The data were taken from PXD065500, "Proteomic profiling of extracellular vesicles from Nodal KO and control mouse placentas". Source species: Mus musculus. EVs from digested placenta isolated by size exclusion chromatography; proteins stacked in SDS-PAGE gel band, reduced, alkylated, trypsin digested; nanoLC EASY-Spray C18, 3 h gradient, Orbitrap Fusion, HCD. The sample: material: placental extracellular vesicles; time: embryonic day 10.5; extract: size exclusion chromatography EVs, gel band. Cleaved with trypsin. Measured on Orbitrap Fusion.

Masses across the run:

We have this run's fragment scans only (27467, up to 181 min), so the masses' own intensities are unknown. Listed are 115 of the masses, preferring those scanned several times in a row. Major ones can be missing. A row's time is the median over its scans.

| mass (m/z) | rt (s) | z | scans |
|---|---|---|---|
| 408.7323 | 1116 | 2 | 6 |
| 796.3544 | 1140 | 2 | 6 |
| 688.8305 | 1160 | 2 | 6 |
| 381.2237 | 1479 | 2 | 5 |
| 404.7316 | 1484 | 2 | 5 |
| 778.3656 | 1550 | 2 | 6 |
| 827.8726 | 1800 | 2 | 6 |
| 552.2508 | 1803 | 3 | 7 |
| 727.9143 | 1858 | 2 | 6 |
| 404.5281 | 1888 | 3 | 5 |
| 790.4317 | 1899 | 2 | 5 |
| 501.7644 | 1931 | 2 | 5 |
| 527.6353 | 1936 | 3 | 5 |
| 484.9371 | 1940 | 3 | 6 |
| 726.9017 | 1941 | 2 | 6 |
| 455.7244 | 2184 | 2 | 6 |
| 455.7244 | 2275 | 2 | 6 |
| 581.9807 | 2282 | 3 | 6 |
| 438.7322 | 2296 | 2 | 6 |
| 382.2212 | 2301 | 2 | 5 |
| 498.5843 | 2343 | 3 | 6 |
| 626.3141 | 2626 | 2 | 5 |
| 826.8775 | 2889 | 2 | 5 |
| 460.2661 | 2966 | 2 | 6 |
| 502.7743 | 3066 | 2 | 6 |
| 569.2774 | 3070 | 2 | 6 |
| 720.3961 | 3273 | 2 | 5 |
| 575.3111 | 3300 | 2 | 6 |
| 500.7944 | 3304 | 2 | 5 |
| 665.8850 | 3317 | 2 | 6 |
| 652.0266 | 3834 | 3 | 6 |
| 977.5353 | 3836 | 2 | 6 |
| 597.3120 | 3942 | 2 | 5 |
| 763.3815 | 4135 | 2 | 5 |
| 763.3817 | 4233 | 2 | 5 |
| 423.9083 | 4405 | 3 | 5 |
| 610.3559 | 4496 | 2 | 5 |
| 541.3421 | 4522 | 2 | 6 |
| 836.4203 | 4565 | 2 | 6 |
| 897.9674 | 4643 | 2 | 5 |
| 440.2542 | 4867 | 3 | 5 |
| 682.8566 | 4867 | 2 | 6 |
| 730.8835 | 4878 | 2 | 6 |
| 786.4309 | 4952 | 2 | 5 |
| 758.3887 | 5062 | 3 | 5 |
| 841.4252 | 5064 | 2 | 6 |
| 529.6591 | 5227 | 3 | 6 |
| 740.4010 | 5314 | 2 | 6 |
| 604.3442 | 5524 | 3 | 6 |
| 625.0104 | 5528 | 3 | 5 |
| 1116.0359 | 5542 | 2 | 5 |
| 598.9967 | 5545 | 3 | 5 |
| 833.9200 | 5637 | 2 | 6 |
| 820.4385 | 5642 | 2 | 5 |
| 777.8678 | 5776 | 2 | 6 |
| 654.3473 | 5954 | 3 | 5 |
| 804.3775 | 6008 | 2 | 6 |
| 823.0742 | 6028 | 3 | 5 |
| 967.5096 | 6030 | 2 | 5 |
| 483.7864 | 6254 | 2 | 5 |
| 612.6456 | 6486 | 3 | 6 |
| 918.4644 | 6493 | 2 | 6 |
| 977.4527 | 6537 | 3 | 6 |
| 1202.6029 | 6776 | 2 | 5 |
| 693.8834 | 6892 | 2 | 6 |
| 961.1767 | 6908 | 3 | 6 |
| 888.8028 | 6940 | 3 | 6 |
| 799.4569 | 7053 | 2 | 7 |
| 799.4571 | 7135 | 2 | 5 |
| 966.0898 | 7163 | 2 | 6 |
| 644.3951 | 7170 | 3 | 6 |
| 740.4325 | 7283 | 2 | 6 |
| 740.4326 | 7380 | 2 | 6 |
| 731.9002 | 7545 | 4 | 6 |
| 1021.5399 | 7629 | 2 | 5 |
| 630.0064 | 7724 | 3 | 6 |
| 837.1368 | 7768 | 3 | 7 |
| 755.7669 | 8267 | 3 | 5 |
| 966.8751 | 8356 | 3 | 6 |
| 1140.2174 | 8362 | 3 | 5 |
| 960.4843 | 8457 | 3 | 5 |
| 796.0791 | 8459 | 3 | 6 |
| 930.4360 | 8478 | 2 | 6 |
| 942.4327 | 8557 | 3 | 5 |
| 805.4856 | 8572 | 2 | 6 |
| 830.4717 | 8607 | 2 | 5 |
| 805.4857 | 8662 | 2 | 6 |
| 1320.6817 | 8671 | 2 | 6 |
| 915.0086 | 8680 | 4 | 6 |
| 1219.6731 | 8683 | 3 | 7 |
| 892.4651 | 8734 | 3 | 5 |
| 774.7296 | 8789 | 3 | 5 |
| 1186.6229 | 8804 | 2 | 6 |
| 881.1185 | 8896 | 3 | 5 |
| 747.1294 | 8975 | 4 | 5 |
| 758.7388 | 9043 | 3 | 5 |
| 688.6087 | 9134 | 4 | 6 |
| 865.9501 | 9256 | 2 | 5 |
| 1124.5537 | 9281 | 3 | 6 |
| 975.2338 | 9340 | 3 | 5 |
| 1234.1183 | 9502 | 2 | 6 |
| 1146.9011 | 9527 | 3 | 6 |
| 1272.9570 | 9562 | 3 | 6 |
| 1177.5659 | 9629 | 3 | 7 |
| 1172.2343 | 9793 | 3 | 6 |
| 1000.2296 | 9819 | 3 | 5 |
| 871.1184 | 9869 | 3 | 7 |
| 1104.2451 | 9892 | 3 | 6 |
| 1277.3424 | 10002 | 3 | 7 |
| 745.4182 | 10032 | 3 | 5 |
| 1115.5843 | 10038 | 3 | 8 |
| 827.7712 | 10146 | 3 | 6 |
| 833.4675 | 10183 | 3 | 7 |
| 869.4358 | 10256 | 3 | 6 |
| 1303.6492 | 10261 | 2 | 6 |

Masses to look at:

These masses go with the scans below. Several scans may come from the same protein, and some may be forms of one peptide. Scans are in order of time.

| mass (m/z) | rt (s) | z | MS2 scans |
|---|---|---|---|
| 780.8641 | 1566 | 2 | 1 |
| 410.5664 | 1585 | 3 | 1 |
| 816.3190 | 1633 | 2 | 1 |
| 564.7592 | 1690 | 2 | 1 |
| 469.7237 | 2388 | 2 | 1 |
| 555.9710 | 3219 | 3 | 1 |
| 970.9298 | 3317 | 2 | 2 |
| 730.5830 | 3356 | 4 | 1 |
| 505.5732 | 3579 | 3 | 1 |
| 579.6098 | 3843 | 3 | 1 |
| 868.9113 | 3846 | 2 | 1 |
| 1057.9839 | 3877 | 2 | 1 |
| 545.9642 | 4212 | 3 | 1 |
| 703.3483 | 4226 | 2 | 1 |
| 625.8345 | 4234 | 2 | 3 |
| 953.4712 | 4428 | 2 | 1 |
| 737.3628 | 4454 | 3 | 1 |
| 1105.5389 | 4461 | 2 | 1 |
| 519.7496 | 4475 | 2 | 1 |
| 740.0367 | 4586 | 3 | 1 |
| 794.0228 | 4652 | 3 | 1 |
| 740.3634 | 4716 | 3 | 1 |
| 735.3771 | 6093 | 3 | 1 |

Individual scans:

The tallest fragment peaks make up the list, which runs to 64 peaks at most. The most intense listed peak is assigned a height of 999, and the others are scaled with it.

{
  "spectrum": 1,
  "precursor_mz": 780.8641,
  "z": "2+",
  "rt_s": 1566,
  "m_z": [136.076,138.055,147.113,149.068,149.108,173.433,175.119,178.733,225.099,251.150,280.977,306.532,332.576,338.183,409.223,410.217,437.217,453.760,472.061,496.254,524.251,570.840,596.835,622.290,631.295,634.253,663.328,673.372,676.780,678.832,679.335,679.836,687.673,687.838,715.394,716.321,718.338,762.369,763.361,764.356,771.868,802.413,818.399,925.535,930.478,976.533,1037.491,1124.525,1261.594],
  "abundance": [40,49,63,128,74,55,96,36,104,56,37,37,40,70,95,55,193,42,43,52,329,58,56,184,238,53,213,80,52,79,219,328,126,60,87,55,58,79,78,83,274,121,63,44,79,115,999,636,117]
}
Best candidate: GEIHSPNYPNNYR, 99%
From: Cubilin (Cubn, Q9JLB4)
Annotated peaks: 1037.491 [y(8)]; 1124.525 [y(9)]; 524.251 [b(5)]; 771.868 [precursor-18^2]; 631.295 [y(10)^2]; 663.328 [y(5)]; 437.217 [b(4)]; 622.290 [y(10)-18^2]; 1261.594 [y(10)]; 225.099 [internal HS]; 175.119 [y(1)]; 409.223 [a(4)]; 678.832 [y(11)-18^2]; 338.183 [y(2)]; 687.838 [y(11)^2]; 251.150 [internal IH]; 496.254 [a(5)]; 136.076 [imm Y]

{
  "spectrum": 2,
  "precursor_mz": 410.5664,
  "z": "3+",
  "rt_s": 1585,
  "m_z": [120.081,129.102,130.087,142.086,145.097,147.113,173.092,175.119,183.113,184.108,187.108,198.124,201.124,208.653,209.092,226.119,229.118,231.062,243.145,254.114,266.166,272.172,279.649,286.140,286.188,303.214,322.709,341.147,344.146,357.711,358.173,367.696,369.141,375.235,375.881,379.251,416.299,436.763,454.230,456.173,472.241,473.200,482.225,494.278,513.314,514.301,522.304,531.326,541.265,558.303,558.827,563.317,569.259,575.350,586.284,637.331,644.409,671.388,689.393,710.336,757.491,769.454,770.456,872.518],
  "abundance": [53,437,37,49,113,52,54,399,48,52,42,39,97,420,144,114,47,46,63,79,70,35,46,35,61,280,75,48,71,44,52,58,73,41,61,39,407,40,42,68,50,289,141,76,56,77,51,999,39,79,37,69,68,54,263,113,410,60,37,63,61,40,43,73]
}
Best candidate: NKDDIIDLKR, 99%
From: Cubilin (Cubn, Q9JLB4)
Annotated peaks: 531.326 [y(4)]; 208.653 [y(3)^2]; 644.409 [y(5)]; 416.299 [y(3)]; 175.119 [y(1)]; 473.200 [b(4)]; 303.214 [y(2)]; 586.284 [b(5)]; 226.119 [b(2)-17]; 201.124 [internal DI-28]; 514.301 [y(4)-17]; 494.278 [y(8)^2]; 322.709 [y(5)^2]; 872.518 [y(7)]; 344.146 [internal DDI]; 266.166 [y(4)^2]; 569.259 [b(5)-17]; 456.173 [b(4)-17]; 243.145 [b(2)]; 286.188 [y(2)-17]; 757.491 [y(6)]; 513.314 [y(4)-18]; 358.173 [b(3)]; 472.241 [internal KDDI]; 341.147 [b(3)-17]; 229.118 [internal DI]; 231.062 [internal DD]; 436.763 [y(7)^2]; 379.251 [y(6)^2]

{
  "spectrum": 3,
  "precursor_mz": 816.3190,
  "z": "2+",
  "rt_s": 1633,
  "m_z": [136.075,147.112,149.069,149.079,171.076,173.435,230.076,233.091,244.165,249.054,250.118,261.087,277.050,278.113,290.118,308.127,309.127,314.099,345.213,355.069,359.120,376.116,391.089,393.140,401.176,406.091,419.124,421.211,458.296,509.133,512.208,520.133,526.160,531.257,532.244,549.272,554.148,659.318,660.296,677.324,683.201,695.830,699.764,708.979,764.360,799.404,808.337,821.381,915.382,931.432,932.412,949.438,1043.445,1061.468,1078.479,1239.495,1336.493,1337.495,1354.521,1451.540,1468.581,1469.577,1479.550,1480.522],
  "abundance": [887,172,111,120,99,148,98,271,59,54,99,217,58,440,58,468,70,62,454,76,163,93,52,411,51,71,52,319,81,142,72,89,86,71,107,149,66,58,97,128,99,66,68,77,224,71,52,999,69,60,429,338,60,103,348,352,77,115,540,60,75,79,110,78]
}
Best candidate: YNDC[+58.0055]EQGSQQLC[+58.0055]K, 90%
From: Cubilin (Cubn, Q9JLB4)
Annotated peaks: 821.381 [y(7)]; 136.075 [imm Y]; 1354.521 [y(11)]; 308.127 [y(2)]; 278.113 [b(2)]; 932.412 [y(8)-17]; 393.140 [b(3)]; 1239.495 [y(10)]; 1078.479 [y(9)]; 949.438 [y(8)]; 421.211 [y(3)]; 764.360 [y(6)]; 261.087 [b(2)-17]; 147.112 [y(1)]; 549.272 [y(4)]; 677.324 [y(5)]; 1337.495 [y(11)-17]; 532.244 [y(4)-17]; 250.118 [a(2)]; 683.201 [b(5)]; 230.076 [internal ND]; 660.296 [y(5)-17]; 376.116 [b(3)-17]; 520.133 [internal NDC[+58.0055]E]; 526.160 [a(4)]; 1469.577 [y(12) isotope]; 1468.581 [y(12)]; 406.091 [internal DC[+58.0055]E]; 531.257 [y(4)-18]; 309.127 [y(2) isotope]; 554.148 [b(4)]; 1451.540 [y(12)-17]; 931.432 [y(8)-18]; 290.118 [y(2)-18]; 277.050 [internal DC[+58.0055]]; 249.054 [internal DC[+58.0055]-28]; 419.124 [internal C[+58.0055]EQ]; 391.089 [internal NDC[+58.0055]]; 401.176 [internal QGSQ]

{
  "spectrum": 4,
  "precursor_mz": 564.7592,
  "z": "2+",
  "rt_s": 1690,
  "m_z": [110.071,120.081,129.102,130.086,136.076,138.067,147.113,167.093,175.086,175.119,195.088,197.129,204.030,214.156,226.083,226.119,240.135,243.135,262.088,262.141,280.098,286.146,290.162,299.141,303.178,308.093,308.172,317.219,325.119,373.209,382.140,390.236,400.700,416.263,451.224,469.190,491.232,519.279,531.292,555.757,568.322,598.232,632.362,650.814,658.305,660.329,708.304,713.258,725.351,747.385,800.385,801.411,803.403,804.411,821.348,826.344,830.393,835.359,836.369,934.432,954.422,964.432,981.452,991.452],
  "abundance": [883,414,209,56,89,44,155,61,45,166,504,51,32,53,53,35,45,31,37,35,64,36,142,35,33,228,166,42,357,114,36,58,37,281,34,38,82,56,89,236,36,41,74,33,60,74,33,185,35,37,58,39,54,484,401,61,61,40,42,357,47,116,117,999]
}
Best candidate: HGIC[+58.0055]EDLQR, 90%
From: Cubilin (Cubn, Q9JLB4)
Annotated peaks: 991.452 [y(8)]; 110.071 [imm H]; 195.088 [b(2)]; 821.348 [y(6)]; 934.432 [y(7)]; 416.263 [y(3)]; 555.757 [precursor-18^2]; 713.258 [b(6)]; 175.119 [y(1)]; 308.172 [b(3)]; 290.162 [b(3)-18]; 531.292 [y(4)]; 660.329 [y(5)]; 167.093 [a(2)]; 826.344 [b(7)]; 598.232 [b(5)]; 469.190 [b(4)]; 303.178 [y(2)]

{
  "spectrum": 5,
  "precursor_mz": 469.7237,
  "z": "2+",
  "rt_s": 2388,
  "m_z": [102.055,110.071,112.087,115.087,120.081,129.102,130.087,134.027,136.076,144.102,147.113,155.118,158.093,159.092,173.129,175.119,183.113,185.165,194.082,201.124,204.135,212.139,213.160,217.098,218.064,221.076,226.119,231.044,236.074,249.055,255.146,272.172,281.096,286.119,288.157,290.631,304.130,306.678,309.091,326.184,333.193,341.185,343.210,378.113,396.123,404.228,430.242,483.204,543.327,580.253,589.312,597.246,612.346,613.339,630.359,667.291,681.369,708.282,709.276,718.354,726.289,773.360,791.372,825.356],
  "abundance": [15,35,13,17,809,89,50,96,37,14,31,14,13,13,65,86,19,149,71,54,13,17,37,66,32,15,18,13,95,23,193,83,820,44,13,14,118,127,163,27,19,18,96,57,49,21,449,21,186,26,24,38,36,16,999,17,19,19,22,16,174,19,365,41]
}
Best candidate: FC[+58.0055]SLSAPR, 90%
From: Cubilin (Cubn, Q9JLB4)
Annotated peaks: 630.359 [y(6)]; 281.096 [a(2)]; 120.081 [imm F]; 430.242 [y(4)]; 791.372 [y(7)]; 255.146 [y(2)-17]; 543.327 [y(5)]; 309.091 [b(2)]; 306.678 [y(6)-18^2]; 343.210 [y(3)]; 175.119 [y(1)]; 272.172 [y(2)]; 173.129 [internal SL-28]; 378.113 [b(3)-18]; 201.124 [internal SL]; 396.123 [b(3)]; 612.346 [y(6)-18]; 326.184 [y(3)-17]; 249.055 [internal C[+58.0055]S]; 773.360 [y(7)-18]; 183.113 [internal SL-18]; 613.339 [y(6)-18 isotope]; 158.093 [y(1)-17]; 112.087 [imm R-17]; 231.044 [internal C[+58.0055]S-18]; 288.157 [internal SLS]

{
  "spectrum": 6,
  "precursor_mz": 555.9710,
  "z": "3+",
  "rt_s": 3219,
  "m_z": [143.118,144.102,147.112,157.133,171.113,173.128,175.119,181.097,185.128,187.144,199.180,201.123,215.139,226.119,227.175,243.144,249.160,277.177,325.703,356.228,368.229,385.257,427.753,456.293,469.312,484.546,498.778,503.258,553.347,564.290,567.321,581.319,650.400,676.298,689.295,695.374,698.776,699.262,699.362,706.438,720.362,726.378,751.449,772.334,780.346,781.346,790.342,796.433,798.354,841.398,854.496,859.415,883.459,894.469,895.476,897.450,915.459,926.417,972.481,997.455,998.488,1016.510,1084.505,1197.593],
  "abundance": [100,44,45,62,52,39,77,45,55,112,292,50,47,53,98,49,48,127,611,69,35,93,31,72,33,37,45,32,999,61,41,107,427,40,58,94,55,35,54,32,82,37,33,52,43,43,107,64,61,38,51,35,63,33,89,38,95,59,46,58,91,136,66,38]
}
Best candidate: LINKLC[+58.0055]GDTPPAPIR, 90%
From: Cubilin (Cubn, Q9JLB4)
Annotated peaks: 553.347 [y(5)]; 325.703 [y(6)^2]; 650.400 [y(6)]; 199.180 [a(2)]; 1016.510 [b(9)]; 277.177 [y(5)^2]; 227.175 [b(2)]; 915.459 [b(8)]; 385.257 [y(3)]; 998.488 [b(9)-18]; 720.362 [y(13)^2]; 175.119 [y(1)]; 456.293 [y(4)]; 356.228 [internal INK]; 1084.505 [y(10)]; 243.144 [internal NK]; 1197.593 [y(11)]; 897.450 [b(8)-18]; 726.378 [b(6)-17]; 368.229 [y(3)-17]; 751.449 [y(7)]; 469.312 [b(4)]

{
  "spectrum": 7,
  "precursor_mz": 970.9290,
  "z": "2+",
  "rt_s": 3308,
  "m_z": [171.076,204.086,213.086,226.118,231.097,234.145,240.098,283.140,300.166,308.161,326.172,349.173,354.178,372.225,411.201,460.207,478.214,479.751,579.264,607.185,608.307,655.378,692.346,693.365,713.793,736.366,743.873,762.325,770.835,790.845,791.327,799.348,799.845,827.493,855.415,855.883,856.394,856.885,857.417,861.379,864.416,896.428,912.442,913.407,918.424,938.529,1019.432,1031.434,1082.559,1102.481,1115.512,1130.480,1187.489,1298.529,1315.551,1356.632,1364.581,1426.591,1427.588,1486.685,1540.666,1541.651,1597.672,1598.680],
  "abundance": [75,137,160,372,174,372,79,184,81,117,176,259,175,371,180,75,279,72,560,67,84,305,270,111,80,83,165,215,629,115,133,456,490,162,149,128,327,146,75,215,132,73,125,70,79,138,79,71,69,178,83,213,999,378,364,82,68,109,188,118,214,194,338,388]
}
Best candidate: ETIGPQQGC[+58.0055]GGYLTEDSK, 90%
From: Cubilin (Cubn, Q9JLB4)
Annotated peaks: 1187.489 [y(11)]; 770.835 [y(14)^2]; 579.264 [y(5)]; 799.845 [y(15)^2 isotope]; 799.348 [y(15)^2]; 1598.680 [y(15) isotope]; 1298.529 [y(12)-17]; 226.118 [internal PQ]; 234.145 [y(2)]; 1315.551 [y(12)]; 1597.672 [y(15)]; 478.214 [y(4)]; 692.346 [y(6)]; 349.173 [y(3)]; 762.325 [y(14)-17^2]; 1540.666 [y(14)]; 1130.480 [y(10)]; 1541.651 [y(14) isotope]; 1427.588 [y(13)-17 isotope]; 283.140 [internal GPQ]; 411.201 [internal GPQQ]; 326.172 [b(3)-18]; 354.178 [internal PQQ]; 231.097 [b(2)]; 213.086 [b(2)-18]; 855.415 [y(7)]; 855.883 [y(16)^2]; 912.442 [y(8)]; 790.845 [y(15)-17^2]; 1426.591 [y(13)-17]; 608.307 [b(6)-18]; 736.366 [b(7)-18]; 713.793 [y(13)-17^2]; 460.207 [y(4)-18]

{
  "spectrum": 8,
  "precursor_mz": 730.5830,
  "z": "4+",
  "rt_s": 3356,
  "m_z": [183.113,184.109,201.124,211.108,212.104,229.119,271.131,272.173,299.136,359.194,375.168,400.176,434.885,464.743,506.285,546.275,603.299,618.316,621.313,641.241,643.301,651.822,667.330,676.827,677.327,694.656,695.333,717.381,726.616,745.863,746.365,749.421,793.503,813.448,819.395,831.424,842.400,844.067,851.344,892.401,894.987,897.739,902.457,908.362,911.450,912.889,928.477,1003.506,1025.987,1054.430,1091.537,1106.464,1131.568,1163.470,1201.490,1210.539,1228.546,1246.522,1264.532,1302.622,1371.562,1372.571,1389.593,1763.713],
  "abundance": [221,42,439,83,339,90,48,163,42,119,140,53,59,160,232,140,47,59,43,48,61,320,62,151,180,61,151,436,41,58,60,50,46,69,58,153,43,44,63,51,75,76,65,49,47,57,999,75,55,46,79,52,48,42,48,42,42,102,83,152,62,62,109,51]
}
Best candidate: EVC[+58.0055]GGDLHGPTGTFTSPNYPNPNPHPR, 90%
From: Cubilin (Cubn, Q9JLB4)
Annotated peaks: 928.477 [y(8)]; 201.124 [a(2)]; 717.381 [y(6)]; 212.104 [internal PN]; 651.822 [y(11)^2]; 506.285 [y(4)]; 272.173 [y(2)]; 464.743 [y(8)^2]; 831.424 [y(7)]; 1302.622 [y(11)]; 695.333 [y(12)^2]; 375.168 [internal PNY]; 546.275 [y(9)^2]; 359.194 [y(6)^2]; 229.119 [b(2)]; 211.108 [b(2)-18]; 1264.532 [b(13)-18]; 1091.537 [y(9)]; 897.739 [y(25)^3]; 851.344 [b(8)-18]; 643.301 [y(11)-17^2]; 746.365 [y(13)^2 isotope]; 434.885 [y(11)^3]; 745.863 [y(13)^2]; 819.395 [y(14)^2]; 1025.987 [y(19)^2]; 1106.464 [b(11)-18]; 908.362 [b(9)-18]; 603.299 [y(10)^2]; 911.450 [y(8)-17]; 844.067 [y(24)^3]; 1163.470 [b(12)-18]; 184.109 [internal PN-28]; 299.136 [internal SPN]

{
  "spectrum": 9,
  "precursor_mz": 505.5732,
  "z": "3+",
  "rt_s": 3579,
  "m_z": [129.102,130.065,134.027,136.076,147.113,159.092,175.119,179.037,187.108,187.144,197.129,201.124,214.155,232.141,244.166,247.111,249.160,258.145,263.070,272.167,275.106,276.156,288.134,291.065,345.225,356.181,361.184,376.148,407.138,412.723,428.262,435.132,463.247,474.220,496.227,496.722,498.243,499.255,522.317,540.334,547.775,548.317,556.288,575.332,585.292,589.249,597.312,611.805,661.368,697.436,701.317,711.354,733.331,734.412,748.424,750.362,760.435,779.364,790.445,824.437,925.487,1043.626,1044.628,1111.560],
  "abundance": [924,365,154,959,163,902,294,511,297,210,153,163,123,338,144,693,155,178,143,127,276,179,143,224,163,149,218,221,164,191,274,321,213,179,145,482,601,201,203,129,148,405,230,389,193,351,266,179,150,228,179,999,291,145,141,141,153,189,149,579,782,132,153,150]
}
Best candidate: IC[+58.0055]EWTINVHEGR, 90%
From: Cubilin (Cubn, Q9JLB4)
Annotated peaks: 711.354 [y(6)]; 159.092 [imm W]; 925.487 [y(8)]; 247.111 [a(2)]; 498.243 [y(4)]; 824.437 [y(7)]; 232.141 [y(2)]; 175.119 [y(1)]; 275.106 [b(2)]; 597.312 [y(5)]; 556.288 [y(9)^2]; 291.065 [internal C[+58.0055]E]; 361.184 [y(3)]; 463.247 [y(8)^2]; 499.255 [y(4) isotope]; 412.723 [y(7)^2]; 701.317 [y(11)^2]; 611.805 [y(10)-18^2]; 1111.560 [y(9)]; 356.181 [y(6)^2]; 547.775 [y(9)-17^2]; 288.134 [internal WT]; 263.070 [internal C[+58.0055]E-28]

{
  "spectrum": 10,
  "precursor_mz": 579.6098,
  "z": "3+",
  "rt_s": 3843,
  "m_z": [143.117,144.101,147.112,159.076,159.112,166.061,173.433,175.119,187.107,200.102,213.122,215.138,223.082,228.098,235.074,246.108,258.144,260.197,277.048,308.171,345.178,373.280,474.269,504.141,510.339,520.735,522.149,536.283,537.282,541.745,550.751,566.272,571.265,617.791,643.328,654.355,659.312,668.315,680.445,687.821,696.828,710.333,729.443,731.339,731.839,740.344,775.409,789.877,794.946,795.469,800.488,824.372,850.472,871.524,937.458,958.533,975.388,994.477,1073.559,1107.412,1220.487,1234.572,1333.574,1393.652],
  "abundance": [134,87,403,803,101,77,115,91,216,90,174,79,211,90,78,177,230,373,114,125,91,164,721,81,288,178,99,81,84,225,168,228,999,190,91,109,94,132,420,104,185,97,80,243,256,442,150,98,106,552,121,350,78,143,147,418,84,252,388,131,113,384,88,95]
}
Best candidate: SAVSGTC[+58.0055]DYDGLHIIK, 90%
From: Cubilin (Cubn, Q9JLB4)
Annotated peaks: 159.076 [b(2)]; 795.469 [y(7)]; 740.344 [y(13)^2]; 680.445 [y(6)]; 958.533 [y(8)]; 147.112 [y(1)]; 1073.559 [y(9)]; 1234.572 [y(10)]; 260.197 [y(2)]; 510.339 [y(4)]; 731.839 [y(13)-18^2 isotope]; 731.339 [y(13)-18^2]; 258.144 [b(3)]; 187.107 [internal VS]; 617.791 [y(10)^2]; 696.828 [y(12)^2]; 246.108 [internal SGT]; 373.280 [y(3)]; 668.315 [y(11)^2]; 308.171 [internal GLH]; 277.048 [internal C[+58.0055]D]; 687.821 [y(12)-18^2]; 159.112 [internal VS-28]; 789.877 [y(14)^2]; 659.312 [y(11)-18^2]; 345.178 [b(4)]; 228.098 [internal SGT-18]; 537.282 [y(9)^2]

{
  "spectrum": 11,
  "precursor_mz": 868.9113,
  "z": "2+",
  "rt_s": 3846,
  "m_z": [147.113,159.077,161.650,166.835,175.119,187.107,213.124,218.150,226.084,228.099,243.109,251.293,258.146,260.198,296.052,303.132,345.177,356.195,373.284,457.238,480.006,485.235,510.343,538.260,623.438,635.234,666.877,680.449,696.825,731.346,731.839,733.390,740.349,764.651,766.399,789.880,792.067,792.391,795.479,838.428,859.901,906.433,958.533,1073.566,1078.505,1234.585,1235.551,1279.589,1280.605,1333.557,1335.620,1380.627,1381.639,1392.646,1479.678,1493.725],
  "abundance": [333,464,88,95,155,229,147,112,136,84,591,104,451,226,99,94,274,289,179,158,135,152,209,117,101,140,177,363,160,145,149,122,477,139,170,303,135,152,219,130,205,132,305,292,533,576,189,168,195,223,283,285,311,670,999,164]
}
Same neutral mass as scan 10, in a different charge state and at about the same time. Recurring here: that scan's y(6), y(7), y(8), y(9), y(10), y(12)^2, y(13)^2 and y(14)^2.
Best candidate: SAVSGTC[+58.0055]DYDGLHIIK, 90%
From: Cubilin (Cubn, Q9JLB4)
Annotated peaks: 1479.678 [y(13)]; 1392.646 [y(12)]; 1234.585 [y(10)]; 740.349 [y(13)^2]; 159.077 [b(2)]; 258.146 [b(3)]; 680.449 [y(6)]; 147.113 [y(1)]; 958.533 [y(8)]; 789.880 [y(14)^2]; 1073.566 [y(9)]; 1335.620 [y(11)]; 345.177 [b(4)]; 187.107 [internal VS]; 260.198 [y(2)]; 795.479 [y(7)]; 510.343 [y(4)]; 859.901 [precursor-18^2]; 373.284 [y(3)]; 696.825 [y(12)^2]; 485.235 [b(6)-18]; 731.839 [y(13)-17^2]; 731.346 [y(13)-18^2]; 623.438 [y(5)]

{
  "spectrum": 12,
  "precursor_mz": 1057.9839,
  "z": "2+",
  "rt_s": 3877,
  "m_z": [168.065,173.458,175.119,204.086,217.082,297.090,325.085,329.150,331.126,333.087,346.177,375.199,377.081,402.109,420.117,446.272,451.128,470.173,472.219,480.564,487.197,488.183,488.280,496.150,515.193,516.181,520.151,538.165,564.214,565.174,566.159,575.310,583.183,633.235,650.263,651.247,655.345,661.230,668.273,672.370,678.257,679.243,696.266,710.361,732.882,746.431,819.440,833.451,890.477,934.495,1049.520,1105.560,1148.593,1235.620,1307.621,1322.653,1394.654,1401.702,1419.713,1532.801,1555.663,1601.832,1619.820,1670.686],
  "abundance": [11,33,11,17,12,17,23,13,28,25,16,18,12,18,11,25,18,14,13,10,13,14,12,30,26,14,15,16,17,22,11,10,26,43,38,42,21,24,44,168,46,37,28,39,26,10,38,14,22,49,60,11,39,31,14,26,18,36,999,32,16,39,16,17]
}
Best candidate: YC[+58.0055]GNSIPSSVDTSSNVASIR, 90%
From: Cubilin (Cubn, Q9JLB4)
Annotated peaks: 1419.713 [y(14)]; 1049.520 [y(10)]; 934.495 [y(9)]; 678.257 [b(6)-18]; 668.273 [a(6)]; 710.361 [y(14)^2]; 1148.593 [y(11)]; 1601.832 [y(16)-18]; 679.243 [b(6)-17]; 1401.702 [y(14)-18]; 1532.801 [y(15)]; 1235.620 [y(12)]; 496.150 [b(4)]; 696.266 [b(6)]; 583.183 [b(5)]; 1322.653 [y(13)]; 333.087 [internal C[+58.0055]GN]; 446.272 [y(4)]; 325.085 [b(2)]; 565.174 [b(5)-18]; 297.090 [a(2)]; 1619.820 [y(16)]; 833.451 [y(8)]; 217.082 [internal DT]; 420.117 [internal C[+58.0055]GNS]; 175.119 [y(1)]; 566.159 [b(5)-17]

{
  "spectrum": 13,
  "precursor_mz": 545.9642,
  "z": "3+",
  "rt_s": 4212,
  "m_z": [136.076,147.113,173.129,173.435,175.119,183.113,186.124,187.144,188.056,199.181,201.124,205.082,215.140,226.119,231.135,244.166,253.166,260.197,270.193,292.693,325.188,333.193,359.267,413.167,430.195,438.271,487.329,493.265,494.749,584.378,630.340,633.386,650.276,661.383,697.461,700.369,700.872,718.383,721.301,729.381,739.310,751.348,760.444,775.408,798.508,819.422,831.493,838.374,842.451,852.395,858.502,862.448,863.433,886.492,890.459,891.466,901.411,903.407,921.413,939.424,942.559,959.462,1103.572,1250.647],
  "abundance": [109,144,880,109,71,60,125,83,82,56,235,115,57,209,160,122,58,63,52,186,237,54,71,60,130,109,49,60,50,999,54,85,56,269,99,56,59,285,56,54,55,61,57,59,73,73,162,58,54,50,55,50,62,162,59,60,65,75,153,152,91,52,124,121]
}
Best candidate: SIGKFC[+58.0055]GSTLPQVIK, 90%
From: Cubilin (Cubn, Q9JLB4)
Annotated peaks: 584.378 [y(5)]; 173.129 [a(2)]; 718.383 [y(13)^2]; 325.188 [internal PQV]; 201.124 [b(2)]; 226.119 [internal PQ]; 292.693 [y(5)^2]; 921.413 [b(9)-18]; 939.424 [b(9)]; 147.113 [y(1)]; 186.124 [internal GK]; 1103.572 [y(10)]; 244.166 [y(4)^2]; 1250.647 [y(11)]; 438.271 [internal LPQV]; 697.461 [y(6)]; 942.559 [y(9)]; 187.144 [internal TL-28]; 798.508 [y(7)]; 359.267 [y(3)]; 260.197 [y(2)]; 751.348 [b(7)]; 183.113 [b(2)-18]; 838.374 [b(8)]; 215.140 [internal TL]; 333.193 [internal GKF]; 487.329 [y(4)]

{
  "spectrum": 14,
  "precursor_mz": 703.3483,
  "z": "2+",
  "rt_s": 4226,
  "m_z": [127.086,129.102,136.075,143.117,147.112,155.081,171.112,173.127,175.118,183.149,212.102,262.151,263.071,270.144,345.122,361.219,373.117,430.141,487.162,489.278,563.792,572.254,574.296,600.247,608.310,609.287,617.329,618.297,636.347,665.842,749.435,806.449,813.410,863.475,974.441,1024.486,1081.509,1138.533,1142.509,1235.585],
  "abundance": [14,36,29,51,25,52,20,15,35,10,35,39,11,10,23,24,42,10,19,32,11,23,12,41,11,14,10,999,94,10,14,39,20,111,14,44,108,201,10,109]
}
Best candidate: AVPGGC[+58.0055]GGIFQVSR, 90%
From: Cubilin (Cubn, Q9JLB4)
Annotated peaks: 618.297 [y(12)^2]; 1138.533 [y(11)]; 863.475 [y(8)]; 1235.585 [y(12)]; 1081.509 [y(10)]; 636.347 [y(5)]; 155.081 [internal PG]; 143.117 [a(2)]; 1024.486 [y(9)]; 373.117 [internal PGGC[+58.0055]]; 600.247 [b(7)]; 262.151 [y(2)]; 806.449 [y(7)]; 175.118 [y(1)]; 212.102 [internal PGG]; 489.278 [y(4)]; 361.219 [y(3)]; 572.254 [a(7)]; 171.112 [b(2)]; 487.162 [internal PGGC[+58.0055]GG]; 749.435 [y(6)]; 609.287 [y(12)-18^2]; 127.086 [internal PG-28]; 430.141 [internal PGGC[+58.0055]G]

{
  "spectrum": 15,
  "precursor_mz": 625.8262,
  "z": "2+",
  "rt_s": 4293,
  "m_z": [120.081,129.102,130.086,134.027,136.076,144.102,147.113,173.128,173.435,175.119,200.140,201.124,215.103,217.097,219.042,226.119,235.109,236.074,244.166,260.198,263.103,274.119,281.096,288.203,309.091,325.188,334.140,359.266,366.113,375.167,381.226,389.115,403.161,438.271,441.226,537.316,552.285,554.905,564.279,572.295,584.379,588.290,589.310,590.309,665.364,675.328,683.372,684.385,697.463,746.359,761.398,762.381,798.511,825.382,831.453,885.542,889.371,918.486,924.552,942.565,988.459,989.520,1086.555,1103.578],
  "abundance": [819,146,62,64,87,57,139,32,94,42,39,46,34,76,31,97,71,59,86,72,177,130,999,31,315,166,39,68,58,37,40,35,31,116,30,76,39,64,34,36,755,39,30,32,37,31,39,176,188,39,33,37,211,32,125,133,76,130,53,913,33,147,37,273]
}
Against scan 13, the neutral mass is about 385.23 Da lighter. Shared peaks include that scan's y(1), y(2), y(3), y(5), y(6), y(7), y(9) and y(10). Shifted by that mass: that scan's b(7) to 366.113 (b(3) here).
Best candidate: FC[+58.0055]GSTLPQVIK, 90%
From: Cubilin (Cubn, Q9JLB4)
Annotated peaks: 281.096 [a(2)]; 942.565 [y(9)]; 120.081 [imm F]; 584.379 [y(5)]; 309.091 [b(2)]; 1103.578 [y(10)]; 798.511 [y(7)]; 697.463 [y(6)]; 325.188 [internal PQV]; 129.102 [y(1)-18]; 147.113 [y(1)]; 885.542 [y(8)]; 438.271 [internal LPQV]; 226.119 [internal PQ]; 260.198 [y(2)]; 359.266 [y(3)]; 130.086 [y(1)-17]; 366.113 [b(3)]; 924.552 [y(9)-18]; 219.042 [internal C[+58.0055]G]

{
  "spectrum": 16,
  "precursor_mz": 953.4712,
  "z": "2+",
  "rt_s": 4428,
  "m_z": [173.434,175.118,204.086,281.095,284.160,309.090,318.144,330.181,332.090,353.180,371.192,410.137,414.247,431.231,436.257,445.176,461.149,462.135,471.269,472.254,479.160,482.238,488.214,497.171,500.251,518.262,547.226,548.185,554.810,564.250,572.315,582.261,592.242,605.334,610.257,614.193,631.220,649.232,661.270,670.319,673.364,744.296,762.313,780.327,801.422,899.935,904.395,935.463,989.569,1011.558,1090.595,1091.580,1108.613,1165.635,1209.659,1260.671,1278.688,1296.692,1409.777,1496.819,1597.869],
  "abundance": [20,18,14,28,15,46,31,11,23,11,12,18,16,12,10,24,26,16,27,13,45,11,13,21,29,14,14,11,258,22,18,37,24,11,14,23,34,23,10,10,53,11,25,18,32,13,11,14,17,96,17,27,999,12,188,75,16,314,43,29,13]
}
Best candidate: FC[+58.0055]TSLSTPPLQTTGPAAR, 90%
From: Cubilin (Cubn, Q9JLB4)
Annotated peaks: 1108.613 [y(11)]; 1296.692 [y(13)]; 554.810 [y(11)^2]; 1209.659 [y(12)]; 1011.558 [y(10)]; 673.364 [y(7)]; 309.090 [b(2)]; 479.160 [b(4)-18]; 1409.777 [y(14)]; 582.261 [a(5)]; 801.422 [y(8)]; 1496.819 [y(15)]; 281.095 [a(2)]; 1091.580 [y(11)-17]; 471.269 [y(5)]; 592.242 [b(5)-18]; 497.171 [b(4)]; 572.315 [y(6)]; 175.118 [y(1)]; 410.137 [b(3)]; 780.327 [b(7)-18]; 1090.595 [y(11)-18]; 414.247 [y(4)]; 1278.688 [y(13)-18]; 610.257 [b(5)]; 1597.869 [y(16)]; 605.334 [y(12)^2]; 436.257 [internal PPLQ]

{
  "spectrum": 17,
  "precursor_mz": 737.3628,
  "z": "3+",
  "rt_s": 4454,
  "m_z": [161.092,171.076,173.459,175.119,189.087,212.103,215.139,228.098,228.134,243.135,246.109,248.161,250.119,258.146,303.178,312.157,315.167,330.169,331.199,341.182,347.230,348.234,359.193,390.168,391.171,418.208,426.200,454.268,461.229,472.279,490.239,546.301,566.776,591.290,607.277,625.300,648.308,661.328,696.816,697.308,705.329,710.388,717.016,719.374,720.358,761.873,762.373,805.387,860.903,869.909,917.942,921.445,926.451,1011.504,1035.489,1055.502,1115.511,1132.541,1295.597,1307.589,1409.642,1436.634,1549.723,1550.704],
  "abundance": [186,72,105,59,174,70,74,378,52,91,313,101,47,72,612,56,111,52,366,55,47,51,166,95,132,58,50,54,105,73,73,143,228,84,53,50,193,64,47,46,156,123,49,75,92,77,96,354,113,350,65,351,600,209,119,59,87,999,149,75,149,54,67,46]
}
Best candidate: TSGILESINYPNPYDKDQR, 99%
From: Cubilin (Cubn, Q9JLB4)
Annotated peaks: 1132.541 [y(9)]; 303.178 [y(2)]; 926.451 [y(15)^2]; 228.098 [b(3)-18]; 331.199 [a(4)]; 805.387 [y(13)^2]; 921.445 [y(7)]; 869.909 [y(14)^2]; 246.109 [b(3)]; 566.776 [y(9)^2]; 1011.504 [y(17)^2]; 648.308 [y(10)^2]; 161.092 [a(2)]; 189.087 [b(2)]; 359.193 [b(4)]; 705.329 [y(11)^2]; 1295.597 [y(10)]; 1409.642 [y(11)]; 546.301 [y(4)]; 1035.489 [y(8)]; 860.903 [y(14)-18^2]; 315.167 [internal SIN]; 461.229 [y(7)^2]; 762.373 [y(12)^2 isotope]; 243.135 [internal LE]; 1115.511 [y(9)-17]; 761.873 [y(12)^2]; 215.139 [internal LE-28]; 472.279 [b(5)]; 171.076 [b(2)-18]; 258.146 [internal SGI]; 212.103 [internal PN]; 917.942 [y(15)-17^2]; 661.328 [y(5)]; 175.119 [y(1)]; 418.208 [y(3)]; 312.157 [internal LES-18]; 341.182 [b(4)-18]; 454.268 [b(5)-18]; 330.169 [internal LES]; 228.134 [internal IN]; 696.816 [y(11)-17^2]; 697.308 [y(11)-17^2 isotope]

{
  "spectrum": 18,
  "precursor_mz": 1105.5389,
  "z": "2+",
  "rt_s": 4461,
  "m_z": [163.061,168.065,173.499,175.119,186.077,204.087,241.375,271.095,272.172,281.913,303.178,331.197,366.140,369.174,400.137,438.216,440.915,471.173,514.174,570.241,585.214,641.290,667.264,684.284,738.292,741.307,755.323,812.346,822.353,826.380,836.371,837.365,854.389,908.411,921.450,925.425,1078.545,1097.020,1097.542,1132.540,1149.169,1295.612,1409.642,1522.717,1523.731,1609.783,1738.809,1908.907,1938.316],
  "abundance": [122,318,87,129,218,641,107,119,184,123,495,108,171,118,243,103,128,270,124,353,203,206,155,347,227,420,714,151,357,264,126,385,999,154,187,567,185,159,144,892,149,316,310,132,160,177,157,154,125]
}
The same neutral mass as scan 17, in a different charge state and at about the same time. Shared peaks include that scan's y(1), y(2), y(7), y(9), y(10) and y(11).
Best candidate: TSGILESINYPNPYDKDQR, 99%
From: Cubilin (Cubn, Q9JLB4)
Annotated peaks: 1132.540 [y(9)]; 303.178 [y(2)]; 1295.612 [y(10)]; 1409.642 [y(11)]; 921.450 [y(7)]; 1078.545 [b(10)]; 1609.783 [y(13)]; 1523.731 [y(12) isotope]; 1097.020 [precursor-17^2]; 1738.809 [y(14)]; 1522.717 [y(12)]; 175.119 [y(1)]

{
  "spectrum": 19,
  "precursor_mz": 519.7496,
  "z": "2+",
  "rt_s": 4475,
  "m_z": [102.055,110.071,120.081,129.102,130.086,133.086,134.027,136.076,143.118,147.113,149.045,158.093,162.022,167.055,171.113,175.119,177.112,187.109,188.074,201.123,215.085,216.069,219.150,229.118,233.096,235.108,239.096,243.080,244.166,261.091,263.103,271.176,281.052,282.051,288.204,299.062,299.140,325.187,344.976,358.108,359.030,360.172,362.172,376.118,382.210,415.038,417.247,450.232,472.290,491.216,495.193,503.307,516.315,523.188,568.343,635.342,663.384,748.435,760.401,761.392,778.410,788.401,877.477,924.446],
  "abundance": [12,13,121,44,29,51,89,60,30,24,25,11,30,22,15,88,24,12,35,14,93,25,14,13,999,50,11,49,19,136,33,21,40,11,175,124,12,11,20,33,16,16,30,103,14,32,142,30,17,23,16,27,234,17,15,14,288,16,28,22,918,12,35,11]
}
Best candidate: C[+58.0055]VDFVEIR, 90%
From: Cubilin (Cubn, Q9JLB4)
Annotated peaks: 233.096 [a(2)]; 778.410 [y(6)]; 663.384 [y(5)]; 516.315 [y(4)]; 288.204 [y(2)]; 417.247 [y(3)]; 261.091 [b(2)]; 120.081 [imm F]; 376.118 [b(3)]; 134.027 [a(1)]; 175.119 [y(1)]; 235.108 [internal DF-28]; 243.080 [b(2)-18]; 877.477 [y(7)]; 263.103 [internal DF]; 358.108 [b(3)-18]; 362.172 [internal VDF]; 760.401 [y(6)-18]; 491.216 [internal DFVE]; 761.392 [y(6)-17]; 271.176 [y(2)-17]; 523.188 [b(4)]; 495.193 [a(4)]; 201.123 [internal VE-28]; 229.118 [internal VE]; 102.055 [imm E]; 158.093 [y(1)-17]

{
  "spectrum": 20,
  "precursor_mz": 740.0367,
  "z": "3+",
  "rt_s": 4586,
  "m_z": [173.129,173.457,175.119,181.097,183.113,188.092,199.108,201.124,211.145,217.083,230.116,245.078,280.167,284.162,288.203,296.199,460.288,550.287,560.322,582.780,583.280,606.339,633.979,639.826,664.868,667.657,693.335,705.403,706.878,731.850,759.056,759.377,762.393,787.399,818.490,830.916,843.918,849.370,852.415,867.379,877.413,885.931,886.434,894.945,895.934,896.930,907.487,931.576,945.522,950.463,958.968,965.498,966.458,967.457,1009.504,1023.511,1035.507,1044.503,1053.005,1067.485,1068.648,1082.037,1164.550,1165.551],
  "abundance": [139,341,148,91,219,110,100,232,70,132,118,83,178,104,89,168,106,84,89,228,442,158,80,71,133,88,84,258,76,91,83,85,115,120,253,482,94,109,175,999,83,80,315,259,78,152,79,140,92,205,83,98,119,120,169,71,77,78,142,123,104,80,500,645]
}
Best candidate: LSTQQSC[+58.0055]NTEHLIVFNGIR, 90%
From: Cubilin (Cubn, Q9JLB4)
Annotated peaks: 830.916 [y(14)^2]; 886.434 [y(15)-17^2]; 894.945 [y(15)^2]; 705.403 [y(6)]; 818.490 [y(7)]; 201.124 [b(2)]; 183.113 [b(2)-18]; 950.463 [y(16)-17^2]; 1009.504 [y(17)^2]; 606.339 [y(5)]; 175.119 [y(1)]; 1053.005 [y(18)^2]; 931.576 [y(8)]; 173.129 [a(2)]; 787.399 [y(13)^2]; 1068.648 [y(9)]; 284.162 [b(3)-18]; 288.203 [y(2)]; 958.968 [y(16)^2]; 885.931 [y(15)-18^2]; 1044.503 [y(18)-17^2]; 706.878 [y(12)^2]

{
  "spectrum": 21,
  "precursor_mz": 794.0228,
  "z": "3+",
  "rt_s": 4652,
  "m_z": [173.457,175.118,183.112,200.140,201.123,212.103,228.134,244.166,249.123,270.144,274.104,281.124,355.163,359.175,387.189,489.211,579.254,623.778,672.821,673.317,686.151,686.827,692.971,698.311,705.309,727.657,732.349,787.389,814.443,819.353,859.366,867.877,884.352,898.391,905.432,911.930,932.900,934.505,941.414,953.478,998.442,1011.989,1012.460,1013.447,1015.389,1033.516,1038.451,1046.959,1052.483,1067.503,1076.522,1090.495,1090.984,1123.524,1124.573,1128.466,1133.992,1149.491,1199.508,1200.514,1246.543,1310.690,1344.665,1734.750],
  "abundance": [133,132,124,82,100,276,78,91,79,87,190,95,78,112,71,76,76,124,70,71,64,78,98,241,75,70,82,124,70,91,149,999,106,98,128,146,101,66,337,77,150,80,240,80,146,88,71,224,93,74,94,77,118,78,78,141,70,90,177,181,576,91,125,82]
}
Best candidate: LSSPNFPNNYPHNWNC[+58.0055]VYR, 90%
From: Cubilin (Cubn, Q9JLB4)
Annotated peaks: 867.877 [y(13)^2]; 1246.543 [y(9)]; 941.414 [y(14)^2]; 212.103 [internal PN]; 698.311 [y(16)^3]; 1046.959 [y(16)^2]; 998.442 [y(15)^2]; 859.366 [y(13)-17^2]; 175.118 [y(1)]; 623.778 [y(9)^2]; 183.112 [b(2)-18]; 359.175 [internal PNF]; 932.900 [y(14)-17^2]; 201.123 [b(2)]; 898.391 [y(6)]; 819.353 [y(12)^2]; 1149.491 [y(8)]; 270.144 [b(3)-18]; 1734.750 [y(13)]; 1013.447 [b(17)-17^2]; 489.211 [internal PNNY]; 705.309 [y(10)^2]; 1038.451 [y(16)-17^2]; 1133.992 [y(18)^2]

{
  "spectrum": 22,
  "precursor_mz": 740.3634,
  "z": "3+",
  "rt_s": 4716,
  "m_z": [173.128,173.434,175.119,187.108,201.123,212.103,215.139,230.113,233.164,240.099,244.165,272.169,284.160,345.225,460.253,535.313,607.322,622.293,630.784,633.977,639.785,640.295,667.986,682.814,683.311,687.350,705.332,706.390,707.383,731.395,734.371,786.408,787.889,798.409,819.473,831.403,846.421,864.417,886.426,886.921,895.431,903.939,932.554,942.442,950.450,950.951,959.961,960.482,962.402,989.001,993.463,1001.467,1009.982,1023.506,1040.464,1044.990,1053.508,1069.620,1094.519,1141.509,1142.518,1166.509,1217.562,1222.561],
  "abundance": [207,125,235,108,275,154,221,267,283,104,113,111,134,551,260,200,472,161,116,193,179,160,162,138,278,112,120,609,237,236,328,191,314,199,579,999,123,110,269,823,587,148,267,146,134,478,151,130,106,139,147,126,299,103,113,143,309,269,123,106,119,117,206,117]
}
Against scan 20, this peptide measures about 0.98 Da heavier. The peaks in common include scan 20's b(2) and y(1). Moved by the same mass: scan 20's y(5) to 607.322, y(6) to 706.390, y(7) to 819.473, y(8) to 932.554, y(9) to 1069.620.
Best candidate: LSTQQSC[+58.0055]NTEHLIVFN[+0.9840]GIR, 90%
From: Cubilin (Cubn, Q9JLB4)
Annotated peaks: 831.403 [y(14)^2]; 886.921 [y(15)-17^2]; 706.390 [y(6)]; 895.431 [y(15)^2]; 819.473 [y(7)]; 345.225 [y(3)]; 950.951 [y(16)-17^2]; 607.322 [y(5)]; 787.889 [y(13)^2]; 1053.508 [y(18)^2]; 1009.982 [y(17)^2]; 201.123 [b(2)]; 1069.620 [y(9)]; 886.426 [y(15)-18^2]; 932.554 [y(8)]; 230.113 [internal TQ]; 460.253 [y(4)]; 707.383 [y(12)^2]; 175.119 [y(1)]; 173.128 [a(2)]; 535.313 [y(9)^2]; 212.103 [internal TQ-18]; 1044.990 [y(18)-17^2]; 284.160 [b(3)-18]; 950.450 [y(16)-18^2]; 1001.467 [y(17)-17^2]

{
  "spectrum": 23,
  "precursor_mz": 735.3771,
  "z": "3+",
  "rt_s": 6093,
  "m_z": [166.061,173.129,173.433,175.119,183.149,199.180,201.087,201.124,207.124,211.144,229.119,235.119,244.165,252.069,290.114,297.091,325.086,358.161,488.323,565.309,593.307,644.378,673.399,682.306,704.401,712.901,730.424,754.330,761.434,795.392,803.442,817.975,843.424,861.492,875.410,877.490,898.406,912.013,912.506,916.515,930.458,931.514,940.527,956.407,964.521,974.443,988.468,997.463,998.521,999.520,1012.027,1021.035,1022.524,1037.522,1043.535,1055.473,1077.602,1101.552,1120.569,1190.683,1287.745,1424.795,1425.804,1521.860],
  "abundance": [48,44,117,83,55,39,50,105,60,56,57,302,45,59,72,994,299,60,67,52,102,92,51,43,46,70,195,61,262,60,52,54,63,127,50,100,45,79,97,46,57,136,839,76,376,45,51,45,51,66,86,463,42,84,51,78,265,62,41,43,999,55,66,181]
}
Best candidate: YC[+58.0055]GTSLPHPIISFGNALTVR, 90%
From: Cubilin (Cubn, Q9JLB4)
Annotated peaks: 1287.745 [y(12)]; 297.091 [a(2)]; 940.527 [y(18)^2]; 1021.035 [y(19)^2]; 964.521 [y(9)]; 235.119 [internal PH]; 325.086 [b(2)]; 1077.602 [y(10)]; 761.434 [y(14)^2]; 730.424 [y(7)]; 1521.860 [y(14)]; 931.514 [y(18)-18^2]; 861.492 [y(16)^2]; 201.124 [internal SL]; 877.490 [y(8)]; 912.506 [y(17)^2 isotope]; 644.378 [y(12)^2]; 1012.027 [y(19)-18^2]; 175.119 [y(1)]; 912.013 [y(17)^2]; 712.901 [y(13)^2]; 488.323 [y(4)]; 1425.804 [y(13) isotope]; 207.124 [internal PH-28]; 211.144 [internal LP]; 183.149 [internal LP-28]; 1424.795 [y(13)]; 817.975 [y(15)^2]; 673.399 [y(6)]; 704.401 [y(13)-17^2]; 173.129 [internal SL-28]; 1190.683 [y(11)]

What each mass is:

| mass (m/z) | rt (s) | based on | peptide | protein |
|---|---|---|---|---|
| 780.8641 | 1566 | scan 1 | GEIHSPNYPNNYR | Cubn |
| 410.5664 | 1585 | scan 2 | NKDDIIDLKR | Cubn |
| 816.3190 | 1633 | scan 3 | YNDC[+58.0055]EQGSQQLC[+58.0055]K | Cubn |
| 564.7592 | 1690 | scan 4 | HGIC[+58.0055]EDLQR | Cubn |
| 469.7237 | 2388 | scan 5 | FC[+58.0055]SLSAPR | Cubn |
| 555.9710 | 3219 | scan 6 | LINKLC[+58.0055]GDTPPAPIR | Cubn |
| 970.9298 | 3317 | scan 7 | ETIGPQQGC[+58.0055]GGYLTEDSK | Cubn |
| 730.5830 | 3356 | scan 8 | EVC[+58.0055]GGDLHGPTGTFTSPNYPNPNPHPR | Cubn |
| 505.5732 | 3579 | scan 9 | IC[+58.0055]EWTINVHEGR | Cubn |
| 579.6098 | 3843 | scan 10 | SAVSGTC[+58.0055]DYDGLHIIK | Cubn |
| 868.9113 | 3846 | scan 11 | SAVSGTC[+58.0055]DYDGLHIIK | Cubn |
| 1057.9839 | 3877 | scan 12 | YC[+58.0055]GNSIPSSVDTSSNVASIR | Cubn |
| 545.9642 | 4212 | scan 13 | SIGKFC[+58.0055]GSTLPQVIK | Cubn |
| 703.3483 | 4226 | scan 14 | AVPGGC[+58.0055]GGIFQVSR | Cubn |
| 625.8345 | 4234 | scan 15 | FC[+58.0055]GSTLPQVIK | Cubn |
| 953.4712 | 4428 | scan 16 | FC[+58.0055]TSLSTPPLQTTGPAAR | Cubn |
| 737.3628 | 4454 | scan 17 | TSGILESINYPNPYDKDQR | Cubn |
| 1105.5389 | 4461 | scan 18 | TSGILESINYPNPYDKDQR | Cubn |
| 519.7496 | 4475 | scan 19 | C[+58.0055]VDFVEIR | Cubn |
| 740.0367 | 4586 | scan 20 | LSTQQSC[+58.0055]NTEHLIVFNGIR | Cubn |
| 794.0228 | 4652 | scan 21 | LSSPNFPNNYPHNWNC[+58.0055]VYR | Cubn |
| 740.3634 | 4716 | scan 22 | LSTQQSC[+58.0055]NTEHLIVFN[+0.9840]GIR | Cubn |
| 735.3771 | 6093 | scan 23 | YC[+58.0055]GTSLPHPIISFGNALTVR | Cubn |

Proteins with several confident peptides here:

- Scans 1, 2, 3, 4, 5, 6, 7, 8, 9, 10, 11, 12, 13, 14, 15, 16, 17, 18, 19, 20, 21, 22 and 23: 20 peptides of Cubilin (Cubn, Q9JLB4). These scans cover residues 85-94, 211-232, 664-681, 1059-1077, 1103-1110, 1235-1249, 1287-1305, 1505-1531, 1696-1715, 2410-2429, 2450-2488, 2499-2517, 2648-2655, 2971-2986, 3108-3122 and 3149-3166 of its 3623 residues.